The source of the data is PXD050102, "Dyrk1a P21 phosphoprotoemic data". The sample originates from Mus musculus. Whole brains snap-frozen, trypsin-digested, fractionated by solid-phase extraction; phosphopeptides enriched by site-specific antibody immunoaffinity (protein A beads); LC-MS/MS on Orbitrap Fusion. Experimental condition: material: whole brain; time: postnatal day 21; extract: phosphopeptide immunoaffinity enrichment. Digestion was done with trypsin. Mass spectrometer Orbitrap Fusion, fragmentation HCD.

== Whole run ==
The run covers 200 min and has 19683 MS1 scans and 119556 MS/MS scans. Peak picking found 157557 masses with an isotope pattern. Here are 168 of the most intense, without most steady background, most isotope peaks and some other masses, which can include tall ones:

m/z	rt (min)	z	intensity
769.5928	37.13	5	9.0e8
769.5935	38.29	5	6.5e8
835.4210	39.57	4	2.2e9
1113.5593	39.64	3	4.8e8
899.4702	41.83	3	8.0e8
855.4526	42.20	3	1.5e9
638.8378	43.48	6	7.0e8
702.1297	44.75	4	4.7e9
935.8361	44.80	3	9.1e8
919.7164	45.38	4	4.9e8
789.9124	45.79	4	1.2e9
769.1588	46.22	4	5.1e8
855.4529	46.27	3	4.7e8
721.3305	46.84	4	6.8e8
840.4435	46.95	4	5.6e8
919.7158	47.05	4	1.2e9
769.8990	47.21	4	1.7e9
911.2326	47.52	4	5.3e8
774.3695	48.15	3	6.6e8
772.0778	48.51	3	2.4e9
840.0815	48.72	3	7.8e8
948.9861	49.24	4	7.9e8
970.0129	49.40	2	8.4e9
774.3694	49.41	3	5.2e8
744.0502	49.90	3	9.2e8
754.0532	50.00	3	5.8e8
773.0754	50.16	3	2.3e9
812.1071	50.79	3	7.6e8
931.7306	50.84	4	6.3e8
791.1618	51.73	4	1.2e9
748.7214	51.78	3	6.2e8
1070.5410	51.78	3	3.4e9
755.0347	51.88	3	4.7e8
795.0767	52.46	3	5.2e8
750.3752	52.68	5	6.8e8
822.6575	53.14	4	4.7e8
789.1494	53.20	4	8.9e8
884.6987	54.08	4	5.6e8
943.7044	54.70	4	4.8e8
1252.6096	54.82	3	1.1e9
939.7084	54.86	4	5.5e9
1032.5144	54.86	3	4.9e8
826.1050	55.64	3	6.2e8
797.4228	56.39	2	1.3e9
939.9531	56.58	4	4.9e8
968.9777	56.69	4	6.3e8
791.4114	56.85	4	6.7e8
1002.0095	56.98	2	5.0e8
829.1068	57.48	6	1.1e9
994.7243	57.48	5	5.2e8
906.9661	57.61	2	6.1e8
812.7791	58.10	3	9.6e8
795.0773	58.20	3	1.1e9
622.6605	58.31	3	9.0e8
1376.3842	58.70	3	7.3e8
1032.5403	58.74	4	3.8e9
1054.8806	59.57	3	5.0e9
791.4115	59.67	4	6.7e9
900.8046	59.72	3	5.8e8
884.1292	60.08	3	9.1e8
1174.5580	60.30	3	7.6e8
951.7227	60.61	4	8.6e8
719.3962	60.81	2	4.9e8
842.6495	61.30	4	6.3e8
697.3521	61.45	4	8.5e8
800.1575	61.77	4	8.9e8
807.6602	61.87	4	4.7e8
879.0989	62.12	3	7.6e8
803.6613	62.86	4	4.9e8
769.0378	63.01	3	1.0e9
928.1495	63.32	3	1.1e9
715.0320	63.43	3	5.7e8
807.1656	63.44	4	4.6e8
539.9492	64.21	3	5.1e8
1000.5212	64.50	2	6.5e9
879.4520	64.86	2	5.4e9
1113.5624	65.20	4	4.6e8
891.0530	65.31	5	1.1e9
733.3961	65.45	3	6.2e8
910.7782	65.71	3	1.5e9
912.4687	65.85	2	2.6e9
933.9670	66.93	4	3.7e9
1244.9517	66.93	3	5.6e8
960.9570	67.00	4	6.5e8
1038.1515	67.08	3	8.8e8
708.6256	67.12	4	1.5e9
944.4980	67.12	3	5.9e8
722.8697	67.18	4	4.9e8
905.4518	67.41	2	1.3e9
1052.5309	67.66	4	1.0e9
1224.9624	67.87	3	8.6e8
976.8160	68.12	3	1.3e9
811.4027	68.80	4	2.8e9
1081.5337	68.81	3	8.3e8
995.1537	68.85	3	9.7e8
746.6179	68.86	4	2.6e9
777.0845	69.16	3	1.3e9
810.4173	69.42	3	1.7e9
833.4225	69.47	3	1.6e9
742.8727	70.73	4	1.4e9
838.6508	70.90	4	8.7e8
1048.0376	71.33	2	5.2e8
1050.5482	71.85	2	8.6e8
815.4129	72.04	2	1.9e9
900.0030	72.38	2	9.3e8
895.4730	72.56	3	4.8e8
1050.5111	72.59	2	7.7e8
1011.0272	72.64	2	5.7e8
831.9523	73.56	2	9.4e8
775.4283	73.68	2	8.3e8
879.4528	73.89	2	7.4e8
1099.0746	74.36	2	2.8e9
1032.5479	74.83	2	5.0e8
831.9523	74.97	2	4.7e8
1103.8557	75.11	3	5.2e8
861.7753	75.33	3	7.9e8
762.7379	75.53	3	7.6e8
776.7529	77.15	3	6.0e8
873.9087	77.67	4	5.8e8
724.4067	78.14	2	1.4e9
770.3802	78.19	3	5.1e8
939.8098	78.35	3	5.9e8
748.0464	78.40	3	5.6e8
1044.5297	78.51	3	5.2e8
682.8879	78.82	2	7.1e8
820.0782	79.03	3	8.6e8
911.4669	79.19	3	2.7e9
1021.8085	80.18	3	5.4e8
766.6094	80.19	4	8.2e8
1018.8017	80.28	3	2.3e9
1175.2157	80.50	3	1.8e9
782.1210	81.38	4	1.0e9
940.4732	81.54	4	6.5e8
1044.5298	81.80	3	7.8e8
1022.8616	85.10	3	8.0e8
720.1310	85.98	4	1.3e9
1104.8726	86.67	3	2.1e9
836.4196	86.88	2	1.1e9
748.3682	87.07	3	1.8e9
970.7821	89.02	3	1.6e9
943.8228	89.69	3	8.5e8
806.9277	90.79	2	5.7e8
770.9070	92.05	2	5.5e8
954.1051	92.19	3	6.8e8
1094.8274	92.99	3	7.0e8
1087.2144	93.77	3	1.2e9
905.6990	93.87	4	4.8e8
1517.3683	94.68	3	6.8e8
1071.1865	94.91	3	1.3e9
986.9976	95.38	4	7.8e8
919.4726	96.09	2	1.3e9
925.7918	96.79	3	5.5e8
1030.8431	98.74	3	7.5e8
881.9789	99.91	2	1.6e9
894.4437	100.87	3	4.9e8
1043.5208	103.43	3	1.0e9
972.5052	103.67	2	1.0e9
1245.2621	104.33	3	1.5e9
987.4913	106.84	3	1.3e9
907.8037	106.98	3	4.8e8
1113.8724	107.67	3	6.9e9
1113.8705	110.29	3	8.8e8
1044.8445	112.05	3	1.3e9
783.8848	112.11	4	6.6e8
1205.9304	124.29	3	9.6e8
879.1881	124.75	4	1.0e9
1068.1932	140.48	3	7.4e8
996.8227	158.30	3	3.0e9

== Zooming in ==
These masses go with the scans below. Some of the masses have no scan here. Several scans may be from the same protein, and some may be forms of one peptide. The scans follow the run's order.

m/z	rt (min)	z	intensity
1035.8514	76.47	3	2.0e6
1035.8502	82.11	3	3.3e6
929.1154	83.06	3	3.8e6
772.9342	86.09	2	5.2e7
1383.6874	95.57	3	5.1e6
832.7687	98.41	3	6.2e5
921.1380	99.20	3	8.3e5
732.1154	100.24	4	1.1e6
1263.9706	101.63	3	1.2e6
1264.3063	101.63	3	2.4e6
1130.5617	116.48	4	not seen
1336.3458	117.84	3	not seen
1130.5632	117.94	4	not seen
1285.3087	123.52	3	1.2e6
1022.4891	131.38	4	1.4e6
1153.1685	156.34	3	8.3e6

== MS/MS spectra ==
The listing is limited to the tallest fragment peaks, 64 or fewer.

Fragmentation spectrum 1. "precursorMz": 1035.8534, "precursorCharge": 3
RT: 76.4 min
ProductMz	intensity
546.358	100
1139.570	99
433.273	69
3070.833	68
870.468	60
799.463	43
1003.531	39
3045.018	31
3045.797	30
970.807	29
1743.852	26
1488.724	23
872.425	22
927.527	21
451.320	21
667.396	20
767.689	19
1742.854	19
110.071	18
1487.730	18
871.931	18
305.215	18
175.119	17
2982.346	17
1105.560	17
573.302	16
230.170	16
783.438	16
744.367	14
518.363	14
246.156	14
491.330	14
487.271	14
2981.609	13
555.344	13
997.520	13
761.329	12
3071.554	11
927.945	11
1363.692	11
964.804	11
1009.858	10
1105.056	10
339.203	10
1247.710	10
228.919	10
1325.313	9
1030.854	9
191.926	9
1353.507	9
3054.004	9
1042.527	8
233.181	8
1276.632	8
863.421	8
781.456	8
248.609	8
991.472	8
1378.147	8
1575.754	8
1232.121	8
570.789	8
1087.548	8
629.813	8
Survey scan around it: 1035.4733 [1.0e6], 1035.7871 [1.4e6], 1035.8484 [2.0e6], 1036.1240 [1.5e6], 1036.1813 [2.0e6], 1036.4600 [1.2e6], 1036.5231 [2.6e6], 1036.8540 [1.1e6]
Possible identities:
- [TMTpro]-QIPSS[Phospho]PLQQPASPNHPGDSPLPTEAR	strong
- [TMTpro]-QIPS[Phospho]SPLQQPASPNHPGDSPLPTEAR	very weak
Protein: Supervillin (Svil, Q8K4L3)
Labelled peaks under the best match: 175.119 [y1 +R], 246.156 [y2 +A], 573.302 [y5 +PTE], 783.438 [y7 +PL], 870.468 [y8 +S], 1042.527 [y10 +GD], 1139.570 [y11 +P], 1276.632 [y12 +H], 1487.730 [y14 +PN], 744.367 [y14^2], 1742.854 [y17 +PAS], 871.931 [y17^2], 1105.056 [y21^2], 433.273 [b1 +[TMTpro]-Q], 546.358 [b2 +I], 1363.692 [b9], 629.813 [y12-H2O^2], 863.421 [y17-NH3^2], 991.472 [y19-NH3^2], 799.463 [b5-H3PO4], 518.363 [a2], 339.203 [internal PLQ], 110.071 [immonium H], 305.215 [intact tag], 1105.560 [y21^2+i], 1488.724 [y14+i], 1743.852 [y17+i]

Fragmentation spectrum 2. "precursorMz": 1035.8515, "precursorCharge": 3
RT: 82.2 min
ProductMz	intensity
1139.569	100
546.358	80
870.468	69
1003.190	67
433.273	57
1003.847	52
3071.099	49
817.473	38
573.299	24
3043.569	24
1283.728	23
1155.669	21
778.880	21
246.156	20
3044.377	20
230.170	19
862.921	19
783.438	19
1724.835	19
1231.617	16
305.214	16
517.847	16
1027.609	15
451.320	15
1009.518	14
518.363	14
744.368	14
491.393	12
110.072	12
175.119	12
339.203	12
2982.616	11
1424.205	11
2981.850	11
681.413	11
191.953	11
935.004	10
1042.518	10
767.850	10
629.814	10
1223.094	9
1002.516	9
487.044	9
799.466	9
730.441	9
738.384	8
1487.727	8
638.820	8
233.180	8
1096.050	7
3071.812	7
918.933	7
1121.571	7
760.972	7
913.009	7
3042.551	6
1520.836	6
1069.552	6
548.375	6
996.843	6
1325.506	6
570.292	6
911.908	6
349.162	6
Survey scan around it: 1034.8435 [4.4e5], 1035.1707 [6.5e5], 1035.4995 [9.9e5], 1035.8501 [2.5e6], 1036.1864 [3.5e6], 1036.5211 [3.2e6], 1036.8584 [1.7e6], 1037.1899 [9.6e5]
The same precursor as scan 1, but 6 min later. A modification may sit on another residue here, which would move the fragments between the two sites. Shared peaks include that scan's y2, y5, y7, y8, y10, y11, y14 and y14^2.
Possible identities:
- [TMTpro]-QIPSSPLQQPAS[Phospho]PNHPGDSPLPTEAR	very strong
Protein: Supervillin (Svil, Q8K4L3)
Labelled peaks: 175.119 [y1 +R], 246.156 [y2 +A], 573.299 [y5 +PTE], 783.438 [y7 +PL], 870.468 [y8 +S], 1042.518 [y10 +GD], 1139.569 [y11 +P], 570.292 [y11^2], 638.820 [y12^2 +H], 1487.727 [y14 +PN], 744.368 [y14^2], 911.908 [y17^2 +PAS[Phospho]], 433.273 [b1 +[TMTpro]-Q], 546.358 [b2 +I], 730.441 [b4 +PS], 817.473 [b5 +S], 1027.609 [b7 +PL], 1155.669 [b8 +Q], 1283.728 [b9 +Q], 629.814 [y12-H2O^2], 778.880 [y15-H3PO4^2], 1724.835 [y17-H3PO4], 862.921 [y17-H3PO4^2], 1096.050 [y21-H3PO4^2], 1231.617 [y24-H3PO4^2], 799.466 [b5-H2O], 1520.836 [b12-H3PO4], 935.004 [b15-H3PO4^2], 1069.552 [b18-H3PO4^2], 518.363 [a2], 1003.190 [p-H3PO4^3], 339.203 [internal PLQ], 349.162 [internal PNH], 110.072 [immonium H], 305.214 [intact tag]

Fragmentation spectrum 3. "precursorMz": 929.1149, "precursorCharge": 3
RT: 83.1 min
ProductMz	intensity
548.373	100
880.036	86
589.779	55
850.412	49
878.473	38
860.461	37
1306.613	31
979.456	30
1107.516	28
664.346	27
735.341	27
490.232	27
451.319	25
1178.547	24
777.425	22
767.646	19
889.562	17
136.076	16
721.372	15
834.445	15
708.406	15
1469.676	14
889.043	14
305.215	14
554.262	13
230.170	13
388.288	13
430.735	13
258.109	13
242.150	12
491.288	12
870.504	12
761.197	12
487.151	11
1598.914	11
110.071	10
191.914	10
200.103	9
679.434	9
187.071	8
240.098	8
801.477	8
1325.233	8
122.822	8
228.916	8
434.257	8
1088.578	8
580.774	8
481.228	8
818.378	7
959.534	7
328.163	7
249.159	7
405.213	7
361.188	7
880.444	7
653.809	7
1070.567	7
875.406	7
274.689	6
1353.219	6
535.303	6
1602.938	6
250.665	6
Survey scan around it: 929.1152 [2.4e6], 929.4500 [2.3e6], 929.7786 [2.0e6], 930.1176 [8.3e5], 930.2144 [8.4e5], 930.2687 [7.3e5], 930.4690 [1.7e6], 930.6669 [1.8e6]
Possible identities:
- [TMTpro]-ETEGEEQAQYLQVTS[Phospho]C[Carbamidomethyl]PK[TMTpro]	very strong
Protein: Potassium voltage-gated channel subfamily A member 2 (Kcna2, P63141)
Labelled peaks: 451.319 [y1 +K[TMTpro]], 548.373 [y2 +P], 274.689 [y2^2], 708.406 [y3 +C[Carbamidomethyl]], 875.406 [y4 +S[Phospho]], 434.257 [b1 +[TMTpro]-E], 535.303 [b2 +T], 664.346 [b3 +E], 721.372 [b4 +G], 850.412 [b5 +E], 979.456 [b6 +E], 1107.516 [b7 +Q], 1178.547 [b8 +A], 1306.613 [b9 +Q], 1469.676 [b10 +Y], 777.425 [y4-H3PO4], 878.473 [y5-H3PO4], 187.071 [internal EG], 200.103 [internal QA], 240.098 [internal EQ-H2O], 242.150 [internal LQ], 258.109 [internal EQ], 328.163 [internal QAQ], 405.213 [internal QYL], 136.076 [immonium Y], 305.215 [intact tag]

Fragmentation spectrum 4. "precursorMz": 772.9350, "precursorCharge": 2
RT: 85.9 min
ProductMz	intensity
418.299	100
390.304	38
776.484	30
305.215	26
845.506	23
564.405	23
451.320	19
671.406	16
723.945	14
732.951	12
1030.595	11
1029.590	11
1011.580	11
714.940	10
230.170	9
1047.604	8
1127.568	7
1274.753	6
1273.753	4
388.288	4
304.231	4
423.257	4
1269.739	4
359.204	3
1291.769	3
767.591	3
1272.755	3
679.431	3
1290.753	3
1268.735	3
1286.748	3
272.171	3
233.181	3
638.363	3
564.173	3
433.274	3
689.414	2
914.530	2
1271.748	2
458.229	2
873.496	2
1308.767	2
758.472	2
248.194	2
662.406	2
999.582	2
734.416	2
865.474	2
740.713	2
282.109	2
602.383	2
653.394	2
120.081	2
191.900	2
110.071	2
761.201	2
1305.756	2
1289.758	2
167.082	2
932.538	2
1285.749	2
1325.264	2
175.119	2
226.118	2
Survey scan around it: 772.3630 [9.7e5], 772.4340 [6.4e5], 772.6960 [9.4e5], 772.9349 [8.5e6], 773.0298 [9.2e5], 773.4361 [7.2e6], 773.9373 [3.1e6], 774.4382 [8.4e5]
Possible identities:
- [TMTpro]-IPSS[Phospho]PDLK[TMTpro]	very strong
Protein: Potassium voltage-gated channel subfamily A member 2 (Kcna2, P63141)
Labelled peaks: 451.320 [y1 +K[TMTpro]], 564.405 [y2 +L], 679.431 [y3 +D], 776.484 [y4 +P], 1127.568 [y7 +PSS[Phospho]], 418.299 [b1 +[TMTpro]-I], 602.383 [b3 +PS], 662.406 [y3-NH3], 758.472 [y4-H2O], 845.506 [y5-H3PO4], 423.257 [y5-H3PO4^2], 932.538 [y6-H3PO4], 1029.590 [y7-H3PO4], 671.406 [b4-H3PO4], 390.304 [a1], 723.945 [p-H3PO4^2], 564.173 [internal PSS[Phospho]PD], 305.215 [intact tag], 1030.595 [y7-H3PO4+i]

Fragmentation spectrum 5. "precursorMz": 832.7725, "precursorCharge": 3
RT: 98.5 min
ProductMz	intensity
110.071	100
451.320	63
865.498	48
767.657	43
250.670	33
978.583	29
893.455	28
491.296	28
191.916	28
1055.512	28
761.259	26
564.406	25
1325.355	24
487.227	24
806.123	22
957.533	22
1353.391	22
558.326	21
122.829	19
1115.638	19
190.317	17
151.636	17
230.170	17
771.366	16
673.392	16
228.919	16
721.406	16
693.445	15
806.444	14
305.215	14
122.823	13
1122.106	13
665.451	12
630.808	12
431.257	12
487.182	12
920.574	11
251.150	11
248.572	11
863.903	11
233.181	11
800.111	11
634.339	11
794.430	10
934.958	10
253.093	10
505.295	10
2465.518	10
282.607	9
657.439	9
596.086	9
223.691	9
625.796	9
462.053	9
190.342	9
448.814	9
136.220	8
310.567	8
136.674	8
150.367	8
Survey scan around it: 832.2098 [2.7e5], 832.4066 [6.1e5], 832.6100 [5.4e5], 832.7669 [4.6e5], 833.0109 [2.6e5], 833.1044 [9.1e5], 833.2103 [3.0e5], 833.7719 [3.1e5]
Possible identities:
- [TMTpro]-GS[Phospho]LELGNPSAAHLGDELK[TMTpro]	very strong
Protein: Supervillin (Svil, Q8K4L3)
Labelled peaks: 451.320 [y1 +K[TMTpro]], 564.406 [y2 +L], 693.445 [y3 +E], 865.498 [y5 +GD], 978.583 [y6 +L], 1115.638 [y7 +H], 558.326 [y7^2], 721.406 [y11^2], 771.366 [b4], 1055.512 [b7 +LGN], 431.257 [b2-H3PO4], 673.392 [b4-H3PO4], 957.533 [b7-H3PO4], 800.111 [p-H3PO4^3], 110.071 [immonium H], 305.215 [intact tag]

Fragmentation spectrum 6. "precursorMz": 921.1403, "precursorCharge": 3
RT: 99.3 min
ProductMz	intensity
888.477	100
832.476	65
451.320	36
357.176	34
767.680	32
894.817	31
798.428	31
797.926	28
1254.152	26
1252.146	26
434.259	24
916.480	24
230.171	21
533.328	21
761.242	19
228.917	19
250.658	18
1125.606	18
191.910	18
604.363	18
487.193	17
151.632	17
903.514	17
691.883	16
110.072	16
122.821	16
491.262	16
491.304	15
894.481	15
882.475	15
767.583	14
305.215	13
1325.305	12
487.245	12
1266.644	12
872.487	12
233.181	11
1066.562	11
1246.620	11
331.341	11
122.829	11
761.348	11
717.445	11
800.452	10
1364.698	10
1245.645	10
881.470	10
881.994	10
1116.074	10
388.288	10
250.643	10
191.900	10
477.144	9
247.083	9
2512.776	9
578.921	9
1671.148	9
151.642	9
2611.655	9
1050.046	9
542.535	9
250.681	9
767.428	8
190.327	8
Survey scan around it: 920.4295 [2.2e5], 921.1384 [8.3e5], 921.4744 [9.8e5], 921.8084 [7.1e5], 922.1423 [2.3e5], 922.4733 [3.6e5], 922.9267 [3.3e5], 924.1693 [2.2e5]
Possible identities:
- [TMTpro]-EVALDAPS[Phospho]PDRTPEVSFDK[TMTpro]	very strong
Protein: Complex I intermediate-associated protein 30, mitochondrial (Ndufaf1, Q9CWX2)
Labelled peaks: 451.320 [y1 +K[TMTpro]], 800.452 [y4 +SFD], 1125.606 [y7 +PEV], 691.883 [y9^2 +RT], 797.926 [y11^2 +PD], 434.259 [b1 +[TMTpro]-E], 533.328 [b2 +V], 604.363 [b3 +A], 717.445 [b4 +L], 832.476 [b5 +D], 903.514 [b6 +A], 916.480 [y14-H3PO4^2], 1246.620 [b9-H2O], 888.477 [p-H3PO4^3], 305.215 [intact tag], 798.428 [y11^2+i]

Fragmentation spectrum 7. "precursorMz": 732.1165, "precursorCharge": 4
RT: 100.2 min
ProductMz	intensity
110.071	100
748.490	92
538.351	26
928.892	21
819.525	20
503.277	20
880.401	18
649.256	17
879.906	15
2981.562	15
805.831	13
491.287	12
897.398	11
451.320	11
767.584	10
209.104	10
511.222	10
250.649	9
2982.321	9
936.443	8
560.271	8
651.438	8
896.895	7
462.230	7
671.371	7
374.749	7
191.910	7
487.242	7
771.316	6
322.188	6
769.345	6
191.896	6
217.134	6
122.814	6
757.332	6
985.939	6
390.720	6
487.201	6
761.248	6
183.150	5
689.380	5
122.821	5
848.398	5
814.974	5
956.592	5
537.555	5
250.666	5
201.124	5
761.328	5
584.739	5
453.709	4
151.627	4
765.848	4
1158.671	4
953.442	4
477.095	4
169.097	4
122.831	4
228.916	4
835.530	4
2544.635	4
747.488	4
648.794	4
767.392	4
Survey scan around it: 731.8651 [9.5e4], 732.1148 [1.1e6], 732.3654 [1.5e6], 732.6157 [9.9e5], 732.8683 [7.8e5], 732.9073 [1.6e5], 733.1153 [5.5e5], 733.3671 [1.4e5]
Possible identities:
- [TMTpro]-ES[Phospho]PAHDM[Oxidation]EPFSIDLHAPLSK[TMTpro]	very strong
Protein: Endosomal/lysosomal proton channel TMEM175 (Tmem175, Q9CXY1)
Labelled peaks: 451.320 [y1 +K[TMTpro]], 538.351 [y2 +S], 651.438 [y3 +L], 748.490 [y4 +P], 374.749 [y4^2], 819.525 [y5 +A], 956.592 [y6 +H], 814.974 [y12^2], 769.345 [b4], 453.709 [b5^2 +H], 511.222 [b6^2 +D], 584.739 [b7^2 +M[Oxidation]], 649.256 [b8^2 +E], 771.316 [b10^2 +PF], 928.892 [b13^2 +SID], 503.277 [b2-H3PO4], 671.371 [b4-H3PO4], 462.230 [b6-H3PO4^2], 648.794 [b9-H3PO4^2], 765.848 [b11-H3PO4^2], 805.831 [b11-H2O^2], 879.906 [b13-H3PO4^2], 936.443 [b14-H3PO4^2], 169.097 [internal PA], 201.124 [internal SI], 209.104 [internal AH], 322.188 [internal LHA], 560.271 [internal PFSID], 110.071 [immonium H], 880.401 [b13-H3PO4^2+i]

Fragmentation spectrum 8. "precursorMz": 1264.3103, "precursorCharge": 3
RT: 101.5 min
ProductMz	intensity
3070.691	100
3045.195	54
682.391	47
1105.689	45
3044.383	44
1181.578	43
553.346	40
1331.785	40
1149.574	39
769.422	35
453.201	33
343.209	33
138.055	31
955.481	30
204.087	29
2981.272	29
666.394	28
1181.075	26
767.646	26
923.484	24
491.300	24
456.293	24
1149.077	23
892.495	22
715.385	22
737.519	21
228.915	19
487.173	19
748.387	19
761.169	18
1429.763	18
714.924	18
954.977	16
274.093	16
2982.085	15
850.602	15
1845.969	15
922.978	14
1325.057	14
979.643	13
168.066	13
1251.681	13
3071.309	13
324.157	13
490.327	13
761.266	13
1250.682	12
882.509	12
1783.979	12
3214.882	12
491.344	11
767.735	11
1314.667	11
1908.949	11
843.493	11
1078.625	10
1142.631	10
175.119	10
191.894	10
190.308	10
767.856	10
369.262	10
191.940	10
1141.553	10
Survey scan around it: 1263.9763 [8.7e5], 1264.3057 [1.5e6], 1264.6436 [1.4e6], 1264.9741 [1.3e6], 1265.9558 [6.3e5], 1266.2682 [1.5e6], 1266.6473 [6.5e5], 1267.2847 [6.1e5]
Possible identities:
- [TMTpro]-K[TMTpro]LEGS[Phospho]PEPPEEPGPNTQGDM[Oxidation]LLSPELPAR via the M+1 peak	very strong
Protein: Histone-lysine N-methyltransferase SETD1B (Setd1b, Q8CFT2)
Labelled peaks: 175.119 [y1 +R], 343.209 [y3 +PA], 456.293 [y4 +L], 682.391 [y6 +PE], 769.422 [y7 +S], 882.509 [y8 +L], 1142.631 [y10 +M[Oxidation]L], 1314.667 [y12 +GD], 1908.949 [y18], 954.977 [y18^2], 1181.075 [y22^2], 737.519 [b1 +[TMTpro]-K[TMTpro]], 369.262 [b1^2], 850.602 [b2 +L], 979.643 [b3 +E], 490.327 [b3^2], 1429.763 [b7], 715.385 [b7^2], 1078.625 [y10-CH4SO], 1250.682 [y12-CH4SO], 922.978 [y18-CH4SO^2], 1149.077 [y22-CH4SO^2], 1105.689 [b5-H3PO4], 553.346 [b5-H3PO4^2], 1331.785 [b7-H3PO4], 666.394 [b7-H3PO4^2], 714.924 [b8-H3PO4^2], 1783.979 [b11-H3PO4], 892.495 [b11-H3PO4^2], 324.157 [internal PEP], 453.201 [internal EPPE], 923.484 [y18-CH4SO^2+i], 955.481 [y18^2+i], 1149.574 [y22-CH4SO^2+i], 1181.578 [y22^2+i], 1251.681 [y12-CH4SO+i]

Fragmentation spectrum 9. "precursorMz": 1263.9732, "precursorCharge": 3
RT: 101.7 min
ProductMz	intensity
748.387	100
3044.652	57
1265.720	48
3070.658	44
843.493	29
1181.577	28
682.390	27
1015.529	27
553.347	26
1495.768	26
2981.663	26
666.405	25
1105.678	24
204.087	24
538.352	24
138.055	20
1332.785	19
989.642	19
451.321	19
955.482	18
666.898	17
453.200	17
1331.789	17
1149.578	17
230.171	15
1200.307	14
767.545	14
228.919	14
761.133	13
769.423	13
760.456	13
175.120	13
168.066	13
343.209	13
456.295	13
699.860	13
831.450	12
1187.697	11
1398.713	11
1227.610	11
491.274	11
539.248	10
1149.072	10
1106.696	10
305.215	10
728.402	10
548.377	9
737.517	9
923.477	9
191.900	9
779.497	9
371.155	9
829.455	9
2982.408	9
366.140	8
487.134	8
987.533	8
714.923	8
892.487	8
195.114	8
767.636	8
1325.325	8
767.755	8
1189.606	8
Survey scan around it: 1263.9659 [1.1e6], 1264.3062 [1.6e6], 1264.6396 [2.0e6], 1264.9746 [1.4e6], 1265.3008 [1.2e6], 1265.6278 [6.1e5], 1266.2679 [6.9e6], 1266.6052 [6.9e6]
Possible identities:
- [TMTpro]-K[TMTpro]LEGS[Phospho]PEPPEEPGPNTQGDM[Oxidation]LLSPELPAR	strong
Protein: Histone-lysine N-methyltransferase SETD1B (Setd1b, Q8CFT2)
Labelled peaks: 175.120 [y1 +R], 343.209 [y3 +PA], 456.295 [y4 +L], 682.390 [y6 +PE], 769.423 [y7 +S], 737.517 [b1 +[TMTpro]-K[TMTpro]], 553.347 [b5-H3PO4^2], 1331.789 [b7-H3PO4], 714.923 [b8-H3PO4^2], 892.487 [b11-H3PO4^2], 305.215 [intact tag], 1332.785 [b7-H3PO4+i]

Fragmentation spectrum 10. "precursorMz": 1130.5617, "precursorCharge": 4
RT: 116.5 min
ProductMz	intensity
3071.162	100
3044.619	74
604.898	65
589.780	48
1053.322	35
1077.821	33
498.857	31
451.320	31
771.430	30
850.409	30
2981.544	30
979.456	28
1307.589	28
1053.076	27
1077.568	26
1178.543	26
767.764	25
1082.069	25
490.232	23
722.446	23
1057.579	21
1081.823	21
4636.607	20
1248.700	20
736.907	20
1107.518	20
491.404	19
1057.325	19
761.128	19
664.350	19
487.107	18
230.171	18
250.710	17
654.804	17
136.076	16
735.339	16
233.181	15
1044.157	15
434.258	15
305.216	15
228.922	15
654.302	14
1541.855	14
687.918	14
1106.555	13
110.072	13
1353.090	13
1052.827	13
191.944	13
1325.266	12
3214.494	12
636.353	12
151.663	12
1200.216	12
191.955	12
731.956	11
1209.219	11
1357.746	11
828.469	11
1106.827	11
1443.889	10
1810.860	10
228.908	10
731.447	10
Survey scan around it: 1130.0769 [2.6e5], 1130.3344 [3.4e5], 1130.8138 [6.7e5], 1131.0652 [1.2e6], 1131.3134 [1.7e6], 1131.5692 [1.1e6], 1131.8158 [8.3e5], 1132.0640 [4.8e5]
Possible identities:
- [TMTpro]-ETEGEEQAQYLQVTS[Phospho]C[Carbamidomethyl]PK[TMTpro]IPS[Phospho]S[Phospho]PDLK[TMTpro]K[TMTpro]	weak
- [TMTpro]-ETEGEEQAQYLQVT[Phospho]SC[Carbamidomethyl]PK[TMTpro]IPS[Phospho]S[Phospho]PDLK[TMTpro]K[TMTpro]	very weak
- [TMTpro]-ETEGEEQAQYLQVT[Phospho]S[Phospho]C[Carbamidomethyl]PK[TMTpro]IPSS[Phospho]PDLK[TMTpro]K[TMTpro]	very weak
Protein: Potassium voltage-gated channel subfamily A member 2 (Kcna2, P63141)
Labelled peaks under the best match: 451.320 [y1 +K[TMTpro]], 498.857 [y3^2 +LK[TMTpro]], 604.898 [y5^2 +PD], 434.258 [b1 +[TMTpro]-E], 664.350 [b3 +TE], 850.409 [b5 +GE], 979.456 [b6 +E], 1107.518 [b7 +Q], 1178.543 [b8 +A], 1541.855 [y8-H3PO4], 771.430 [y8-H3PO4^2], 636.353 [a3], 136.076 [immonium Y], 305.216 [intact tag]

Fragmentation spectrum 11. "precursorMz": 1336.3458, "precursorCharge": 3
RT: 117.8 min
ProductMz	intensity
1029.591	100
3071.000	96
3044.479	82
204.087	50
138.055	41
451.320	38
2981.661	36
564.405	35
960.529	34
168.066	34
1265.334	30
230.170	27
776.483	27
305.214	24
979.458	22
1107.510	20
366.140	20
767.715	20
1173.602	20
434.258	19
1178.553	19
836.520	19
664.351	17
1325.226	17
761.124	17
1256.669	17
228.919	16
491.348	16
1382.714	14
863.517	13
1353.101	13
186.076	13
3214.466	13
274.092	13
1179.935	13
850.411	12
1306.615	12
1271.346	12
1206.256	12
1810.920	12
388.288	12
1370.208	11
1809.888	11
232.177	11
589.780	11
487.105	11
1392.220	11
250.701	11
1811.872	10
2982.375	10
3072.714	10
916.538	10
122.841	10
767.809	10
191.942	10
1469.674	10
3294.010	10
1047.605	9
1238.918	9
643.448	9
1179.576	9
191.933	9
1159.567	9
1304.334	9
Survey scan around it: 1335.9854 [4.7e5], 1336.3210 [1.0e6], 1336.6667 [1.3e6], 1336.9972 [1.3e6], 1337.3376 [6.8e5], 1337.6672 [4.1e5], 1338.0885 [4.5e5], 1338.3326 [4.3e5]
Compared with scan 3, this peptide measures about 1221.69 Da heavier. Recurring here: that scan's b3, b5, b6, b7, b8, b9, b10 and y1.
Possible identities:
- [TMTpro]-ETEGEEQAQYLQVTS[Phospho]C[Carbamidomethyl]PK[TMTpro]IPS[Phospho]SPDLK[TMTpro]	moderate
- [TMTpro]-ETEGEEQAQYLQVT[Phospho]SC[Carbamidomethyl]PK[TMTpro]IPS[Phospho]SPDLK[TMTpro]	very weak
Protein: Potassium voltage-gated channel subfamily A member 2 (Kcna2, P63141)
Labelled peaks under the best match: 451.320 [y1 +K[TMTpro]], 564.405 [y2 +L], 776.483 [y4 +PD], 863.517 [y5 +S], 434.258 [b1 +[TMTpro]-E], 664.351 [b3 +TE], 850.411 [b5 +GE], 979.458 [b6 +E], 1107.510 [b7 +Q], 1178.553 [b8 +A], 1306.615 [b9 +Q], 1469.674 [b10 +Y], 1809.888 [b13 +LQV], 1029.591 [y7-H3PO4], 836.520 [y10-H3PO4^2], 916.538 [y11-H3PO4^2], 3214.466 [b22-NH3], 643.448 [internal PK[TMTpro]I], 305.214 [intact tag]

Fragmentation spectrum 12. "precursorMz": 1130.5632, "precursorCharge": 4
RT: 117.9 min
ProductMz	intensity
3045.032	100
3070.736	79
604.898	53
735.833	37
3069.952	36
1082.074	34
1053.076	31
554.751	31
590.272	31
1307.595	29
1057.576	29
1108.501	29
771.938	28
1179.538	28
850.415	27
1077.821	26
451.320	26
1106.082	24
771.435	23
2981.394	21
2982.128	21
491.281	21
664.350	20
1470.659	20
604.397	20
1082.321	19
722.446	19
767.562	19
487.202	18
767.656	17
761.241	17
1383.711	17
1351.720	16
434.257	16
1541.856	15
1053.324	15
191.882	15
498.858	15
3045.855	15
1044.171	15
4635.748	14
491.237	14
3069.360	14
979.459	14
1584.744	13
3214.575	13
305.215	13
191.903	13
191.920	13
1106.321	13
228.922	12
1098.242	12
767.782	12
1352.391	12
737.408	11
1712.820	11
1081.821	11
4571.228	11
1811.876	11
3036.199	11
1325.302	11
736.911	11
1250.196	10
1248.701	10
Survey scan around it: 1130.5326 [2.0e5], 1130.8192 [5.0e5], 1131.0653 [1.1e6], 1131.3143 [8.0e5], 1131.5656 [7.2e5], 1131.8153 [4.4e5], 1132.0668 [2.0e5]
Possible identities:
- [TMTpro]-ETEGEEQAQYLQVTS[Phospho]C[Carbamidomethyl]PK[TMTpro]IPS[Phospho]S[Phospho]PDLK[TMTpro]K[TMTpro]	weak
- [TMTpro]-ETEGEEQAQYLQVT[Phospho]SC[Carbamidomethyl]PK[TMTpro]IPS[Phospho]S[Phospho]PDLK[TMTpro]K[TMTpro]	very weak
- [TMTpro]-ETEGEEQAQY[Phospho]LQVTSC[Carbamidomethyl]PK[TMTpro]IPS[Phospho]S[Phospho]PDLK[TMTpro]K[TMTpro]	very weak
Protein: Potassium voltage-gated channel subfamily A member 2 (Kcna2, P63141)
Labelled peaks under the best match: 451.320 [y1 +K[TMTpro]], 498.858 [y3^2 +LK[TMTpro]], 604.898 [y5^2 +PD], 434.257 [b1 +[TMTpro]-E], 664.350 [b3 +TE], 850.415 [b5 +GE], 979.459 [b6 +E], 1541.856 [y8-H3PO4], 771.435 [y8-H3PO4^2], 305.215 [intact tag], 771.938 [y8-H3PO4^2+i]

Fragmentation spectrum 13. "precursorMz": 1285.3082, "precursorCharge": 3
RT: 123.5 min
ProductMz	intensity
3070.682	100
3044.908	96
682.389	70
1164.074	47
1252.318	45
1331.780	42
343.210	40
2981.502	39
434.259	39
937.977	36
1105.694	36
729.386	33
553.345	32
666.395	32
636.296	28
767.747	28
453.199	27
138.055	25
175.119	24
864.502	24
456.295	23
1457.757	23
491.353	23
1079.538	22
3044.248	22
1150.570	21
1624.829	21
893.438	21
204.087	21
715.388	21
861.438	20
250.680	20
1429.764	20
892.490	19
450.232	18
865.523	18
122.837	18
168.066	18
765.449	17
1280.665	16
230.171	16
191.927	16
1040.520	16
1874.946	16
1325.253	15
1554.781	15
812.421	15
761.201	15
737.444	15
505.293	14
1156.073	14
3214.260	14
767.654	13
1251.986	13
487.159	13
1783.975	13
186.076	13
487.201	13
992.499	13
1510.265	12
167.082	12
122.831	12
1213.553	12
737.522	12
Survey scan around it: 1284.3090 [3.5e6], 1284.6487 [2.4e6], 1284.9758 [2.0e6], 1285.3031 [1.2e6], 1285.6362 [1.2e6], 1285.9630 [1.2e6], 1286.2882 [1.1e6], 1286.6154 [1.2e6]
Relative to scan 9, this peptide measures about 64.01 Da heavier. Recurring here: scan 9's b1, y1, y3, y4 and y6.
Possible identities:
- [TMTpro]-K[TMTpro]LEGS[Phospho]PEPPEEPGPNTQGDMLLS[Phospho]PELPAR	strong
Protein: Histone-lysine N-methyltransferase SETD1B (Setd1b, Q8CFT2)
Labelled peaks: 175.119 [y1 +R], 343.210 [y3 +PA], 456.295 [y4 +L], 682.389 [y6 +PE], 737.522 [b1 +[TMTpro]-K[TMTpro]], 1429.764 [b7], 715.388 [b7^2], 864.502 [y8-H3PO4], 1280.665 [y12-H3PO4], 1874.946 [y18-H3PO4], 937.977 [y18-H3PO4^2], 1164.074 [y22-H3PO4^2], 1105.694 [b5-H3PO4], 553.345 [b5-H3PO4^2], 1331.780 [b7-H3PO4], 666.395 [b7-H3PO4^2], 1783.975 [b11-H3PO4], 892.490 [b11-H3PO4^2], 453.199 [internal EPPE]

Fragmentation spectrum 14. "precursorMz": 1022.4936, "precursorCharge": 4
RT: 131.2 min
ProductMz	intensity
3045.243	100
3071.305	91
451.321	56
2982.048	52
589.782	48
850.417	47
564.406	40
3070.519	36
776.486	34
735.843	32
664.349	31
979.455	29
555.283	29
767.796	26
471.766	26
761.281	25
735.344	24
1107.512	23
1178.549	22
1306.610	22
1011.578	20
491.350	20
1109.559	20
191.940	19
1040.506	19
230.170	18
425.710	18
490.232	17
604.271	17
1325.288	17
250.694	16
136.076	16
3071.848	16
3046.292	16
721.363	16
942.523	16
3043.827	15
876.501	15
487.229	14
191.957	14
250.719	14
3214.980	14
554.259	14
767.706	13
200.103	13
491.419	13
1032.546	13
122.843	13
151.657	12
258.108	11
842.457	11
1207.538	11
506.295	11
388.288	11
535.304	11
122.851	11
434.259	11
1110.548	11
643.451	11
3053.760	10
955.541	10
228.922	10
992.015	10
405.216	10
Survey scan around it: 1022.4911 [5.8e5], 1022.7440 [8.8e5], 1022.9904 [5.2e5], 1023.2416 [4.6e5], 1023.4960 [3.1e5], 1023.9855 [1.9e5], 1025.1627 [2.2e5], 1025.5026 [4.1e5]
Relative to scan 3, this peptide measures about 1301.62 Da heavier. Shared peaks include scan 3's b3, b4, b5, b6, b7, b8, b9 and y1.
Possible identities:
- [TMTpro]-ETEGEEQAQYLQVTS[Phospho]C[Carbamidomethyl]PK[TMTpro]IPS[Phospho]S[Phospho]PDLK[TMTpro]	weak
- [TMTpro]-ETEGEEQAQYLQVT[Phospho]SC[Carbamidomethyl]PK[TMTpro]IPS[Phospho]S[Phospho]PDLK[TMTpro]	very weak
Protein: Potassium voltage-gated channel subfamily A member 2 (Kcna2, P63141)
Labelled peaks under the best match: 451.321 [y1 +K[TMTpro]], 564.406 [y2 +L], 776.486 [y4 +PD], 1207.538 [y7 +PS[Phospho]S[Phospho]], 604.271 [y7^2], 434.259 [b1 +[TMTpro]-E], 535.304 [b2 +T], 664.349 [b3 +E], 721.363 [b4 +G], 850.417 [b5 +E], 979.455 [b6 +E], 1107.512 [b7 +Q], 1178.549 [b8 +A], 1306.610 [b9 +Q], 1109.559 [y7-H3PO4], 555.283 [y7-H3PO4^2], 876.501 [y10-H3PO4^2], 405.216 [internal QYL], 643.451 [internal PK[TMTpro]I], 136.076 [immonium Y]

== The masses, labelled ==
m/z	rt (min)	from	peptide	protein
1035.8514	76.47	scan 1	[TMTpro]-QIPSS[Phospho]PLQQPASPNHPGDSPLPTEAR (site uncertain)	Svil
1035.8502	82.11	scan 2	[TMTpro]-QIPSSPLQQPAS[Phospho]PNHPGDSPLPTEAR	Svil
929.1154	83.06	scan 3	[TMTpro]-ETEGEEQAQYLQVTS[Phospho]C[Carbamidomethyl]PK[TMTpro]	Kcna2
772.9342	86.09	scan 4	[TMTpro]-IPSS[Phospho]PDLK[TMTpro]	Kcna2
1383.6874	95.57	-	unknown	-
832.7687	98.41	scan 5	[TMTpro]-GS[Phospho]LELGNPSAAHLGDELK[TMTpro]	Svil
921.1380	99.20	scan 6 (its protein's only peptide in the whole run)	[TMTpro]-EVALDAPS[Phospho]PDRTPEVSFDK[TMTpro]	Ndufaf1 (rests on one peptide)
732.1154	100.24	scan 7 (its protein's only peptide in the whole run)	[TMTpro]-ES[Phospho]PAHDM[Oxidation]EPFSIDLHAPLSK[TMTpro]	Tmem175 (rests on one peptide)
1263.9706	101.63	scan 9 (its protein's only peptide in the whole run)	[TMTpro]-K[TMTpro]LEGS[Phospho]PEPPEEPGPNTQGDM[Oxidation]LLSPELPAR	Setd1b (rests on one peptide)
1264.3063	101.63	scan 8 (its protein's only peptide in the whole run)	[TMTpro]-K[TMTpro]LEGS[Phospho]PEPPEEPGPNTQGDM[Oxidation]LLSPELPAR via the M+1 peak	Setd1b (rests on one peptide)
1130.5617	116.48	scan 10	[TMTpro]-ETEGEEQAQYLQVTS[Phospho]C[Carbamidomethyl]PK[TMTpro]IPS[Phospho]S[Phospho]PDLK[TMTpro]K[TMTpro] (site uncertain)	Kcna2
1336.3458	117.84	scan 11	[TMTpro]-ETEGEEQAQYLQVTS[Phospho]C[Carbamidomethyl]PK[TMTpro]IPS[Phospho]SPDLK[TMTpro] (site uncertain)	Kcna2
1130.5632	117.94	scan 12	[TMTpro]-ETEGEEQAQYLQVTS[Phospho]C[Carbamidomethyl]PK[TMTpro]IPS[Phospho]S[Phospho]PDLK[TMTpro]K[TMTpro] (site uncertain)	Kcna2
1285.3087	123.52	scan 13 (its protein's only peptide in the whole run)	[TMTpro]-K[TMTpro]LEGS[Phospho]PEPPEEPGPNTQGDMLLS[Phospho]PELPAR	Setd1b (rests on one peptide)
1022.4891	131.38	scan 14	[TMTpro]-ETEGEEQAQYLQVTS[Phospho]C[Carbamidomethyl]PK[TMTpro]IPS[Phospho]S[Phospho]PDLK[TMTpro] (site uncertain)	Kcna2
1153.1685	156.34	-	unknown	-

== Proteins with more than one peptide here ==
- Scans 1, 2 and 5: 2 peptides of Supervillin (Svil, Q8K4L3). These scans cover residues 230-255 and 959-976 of its 2170 residues.
- Scans 3, 4, 10, 11, 12 and 14: 4 peptides of Potassium voltage-gated channel subfamily A member 2 (Kcna2, P63141). These scans cover residues 420-446 of its 499 residues.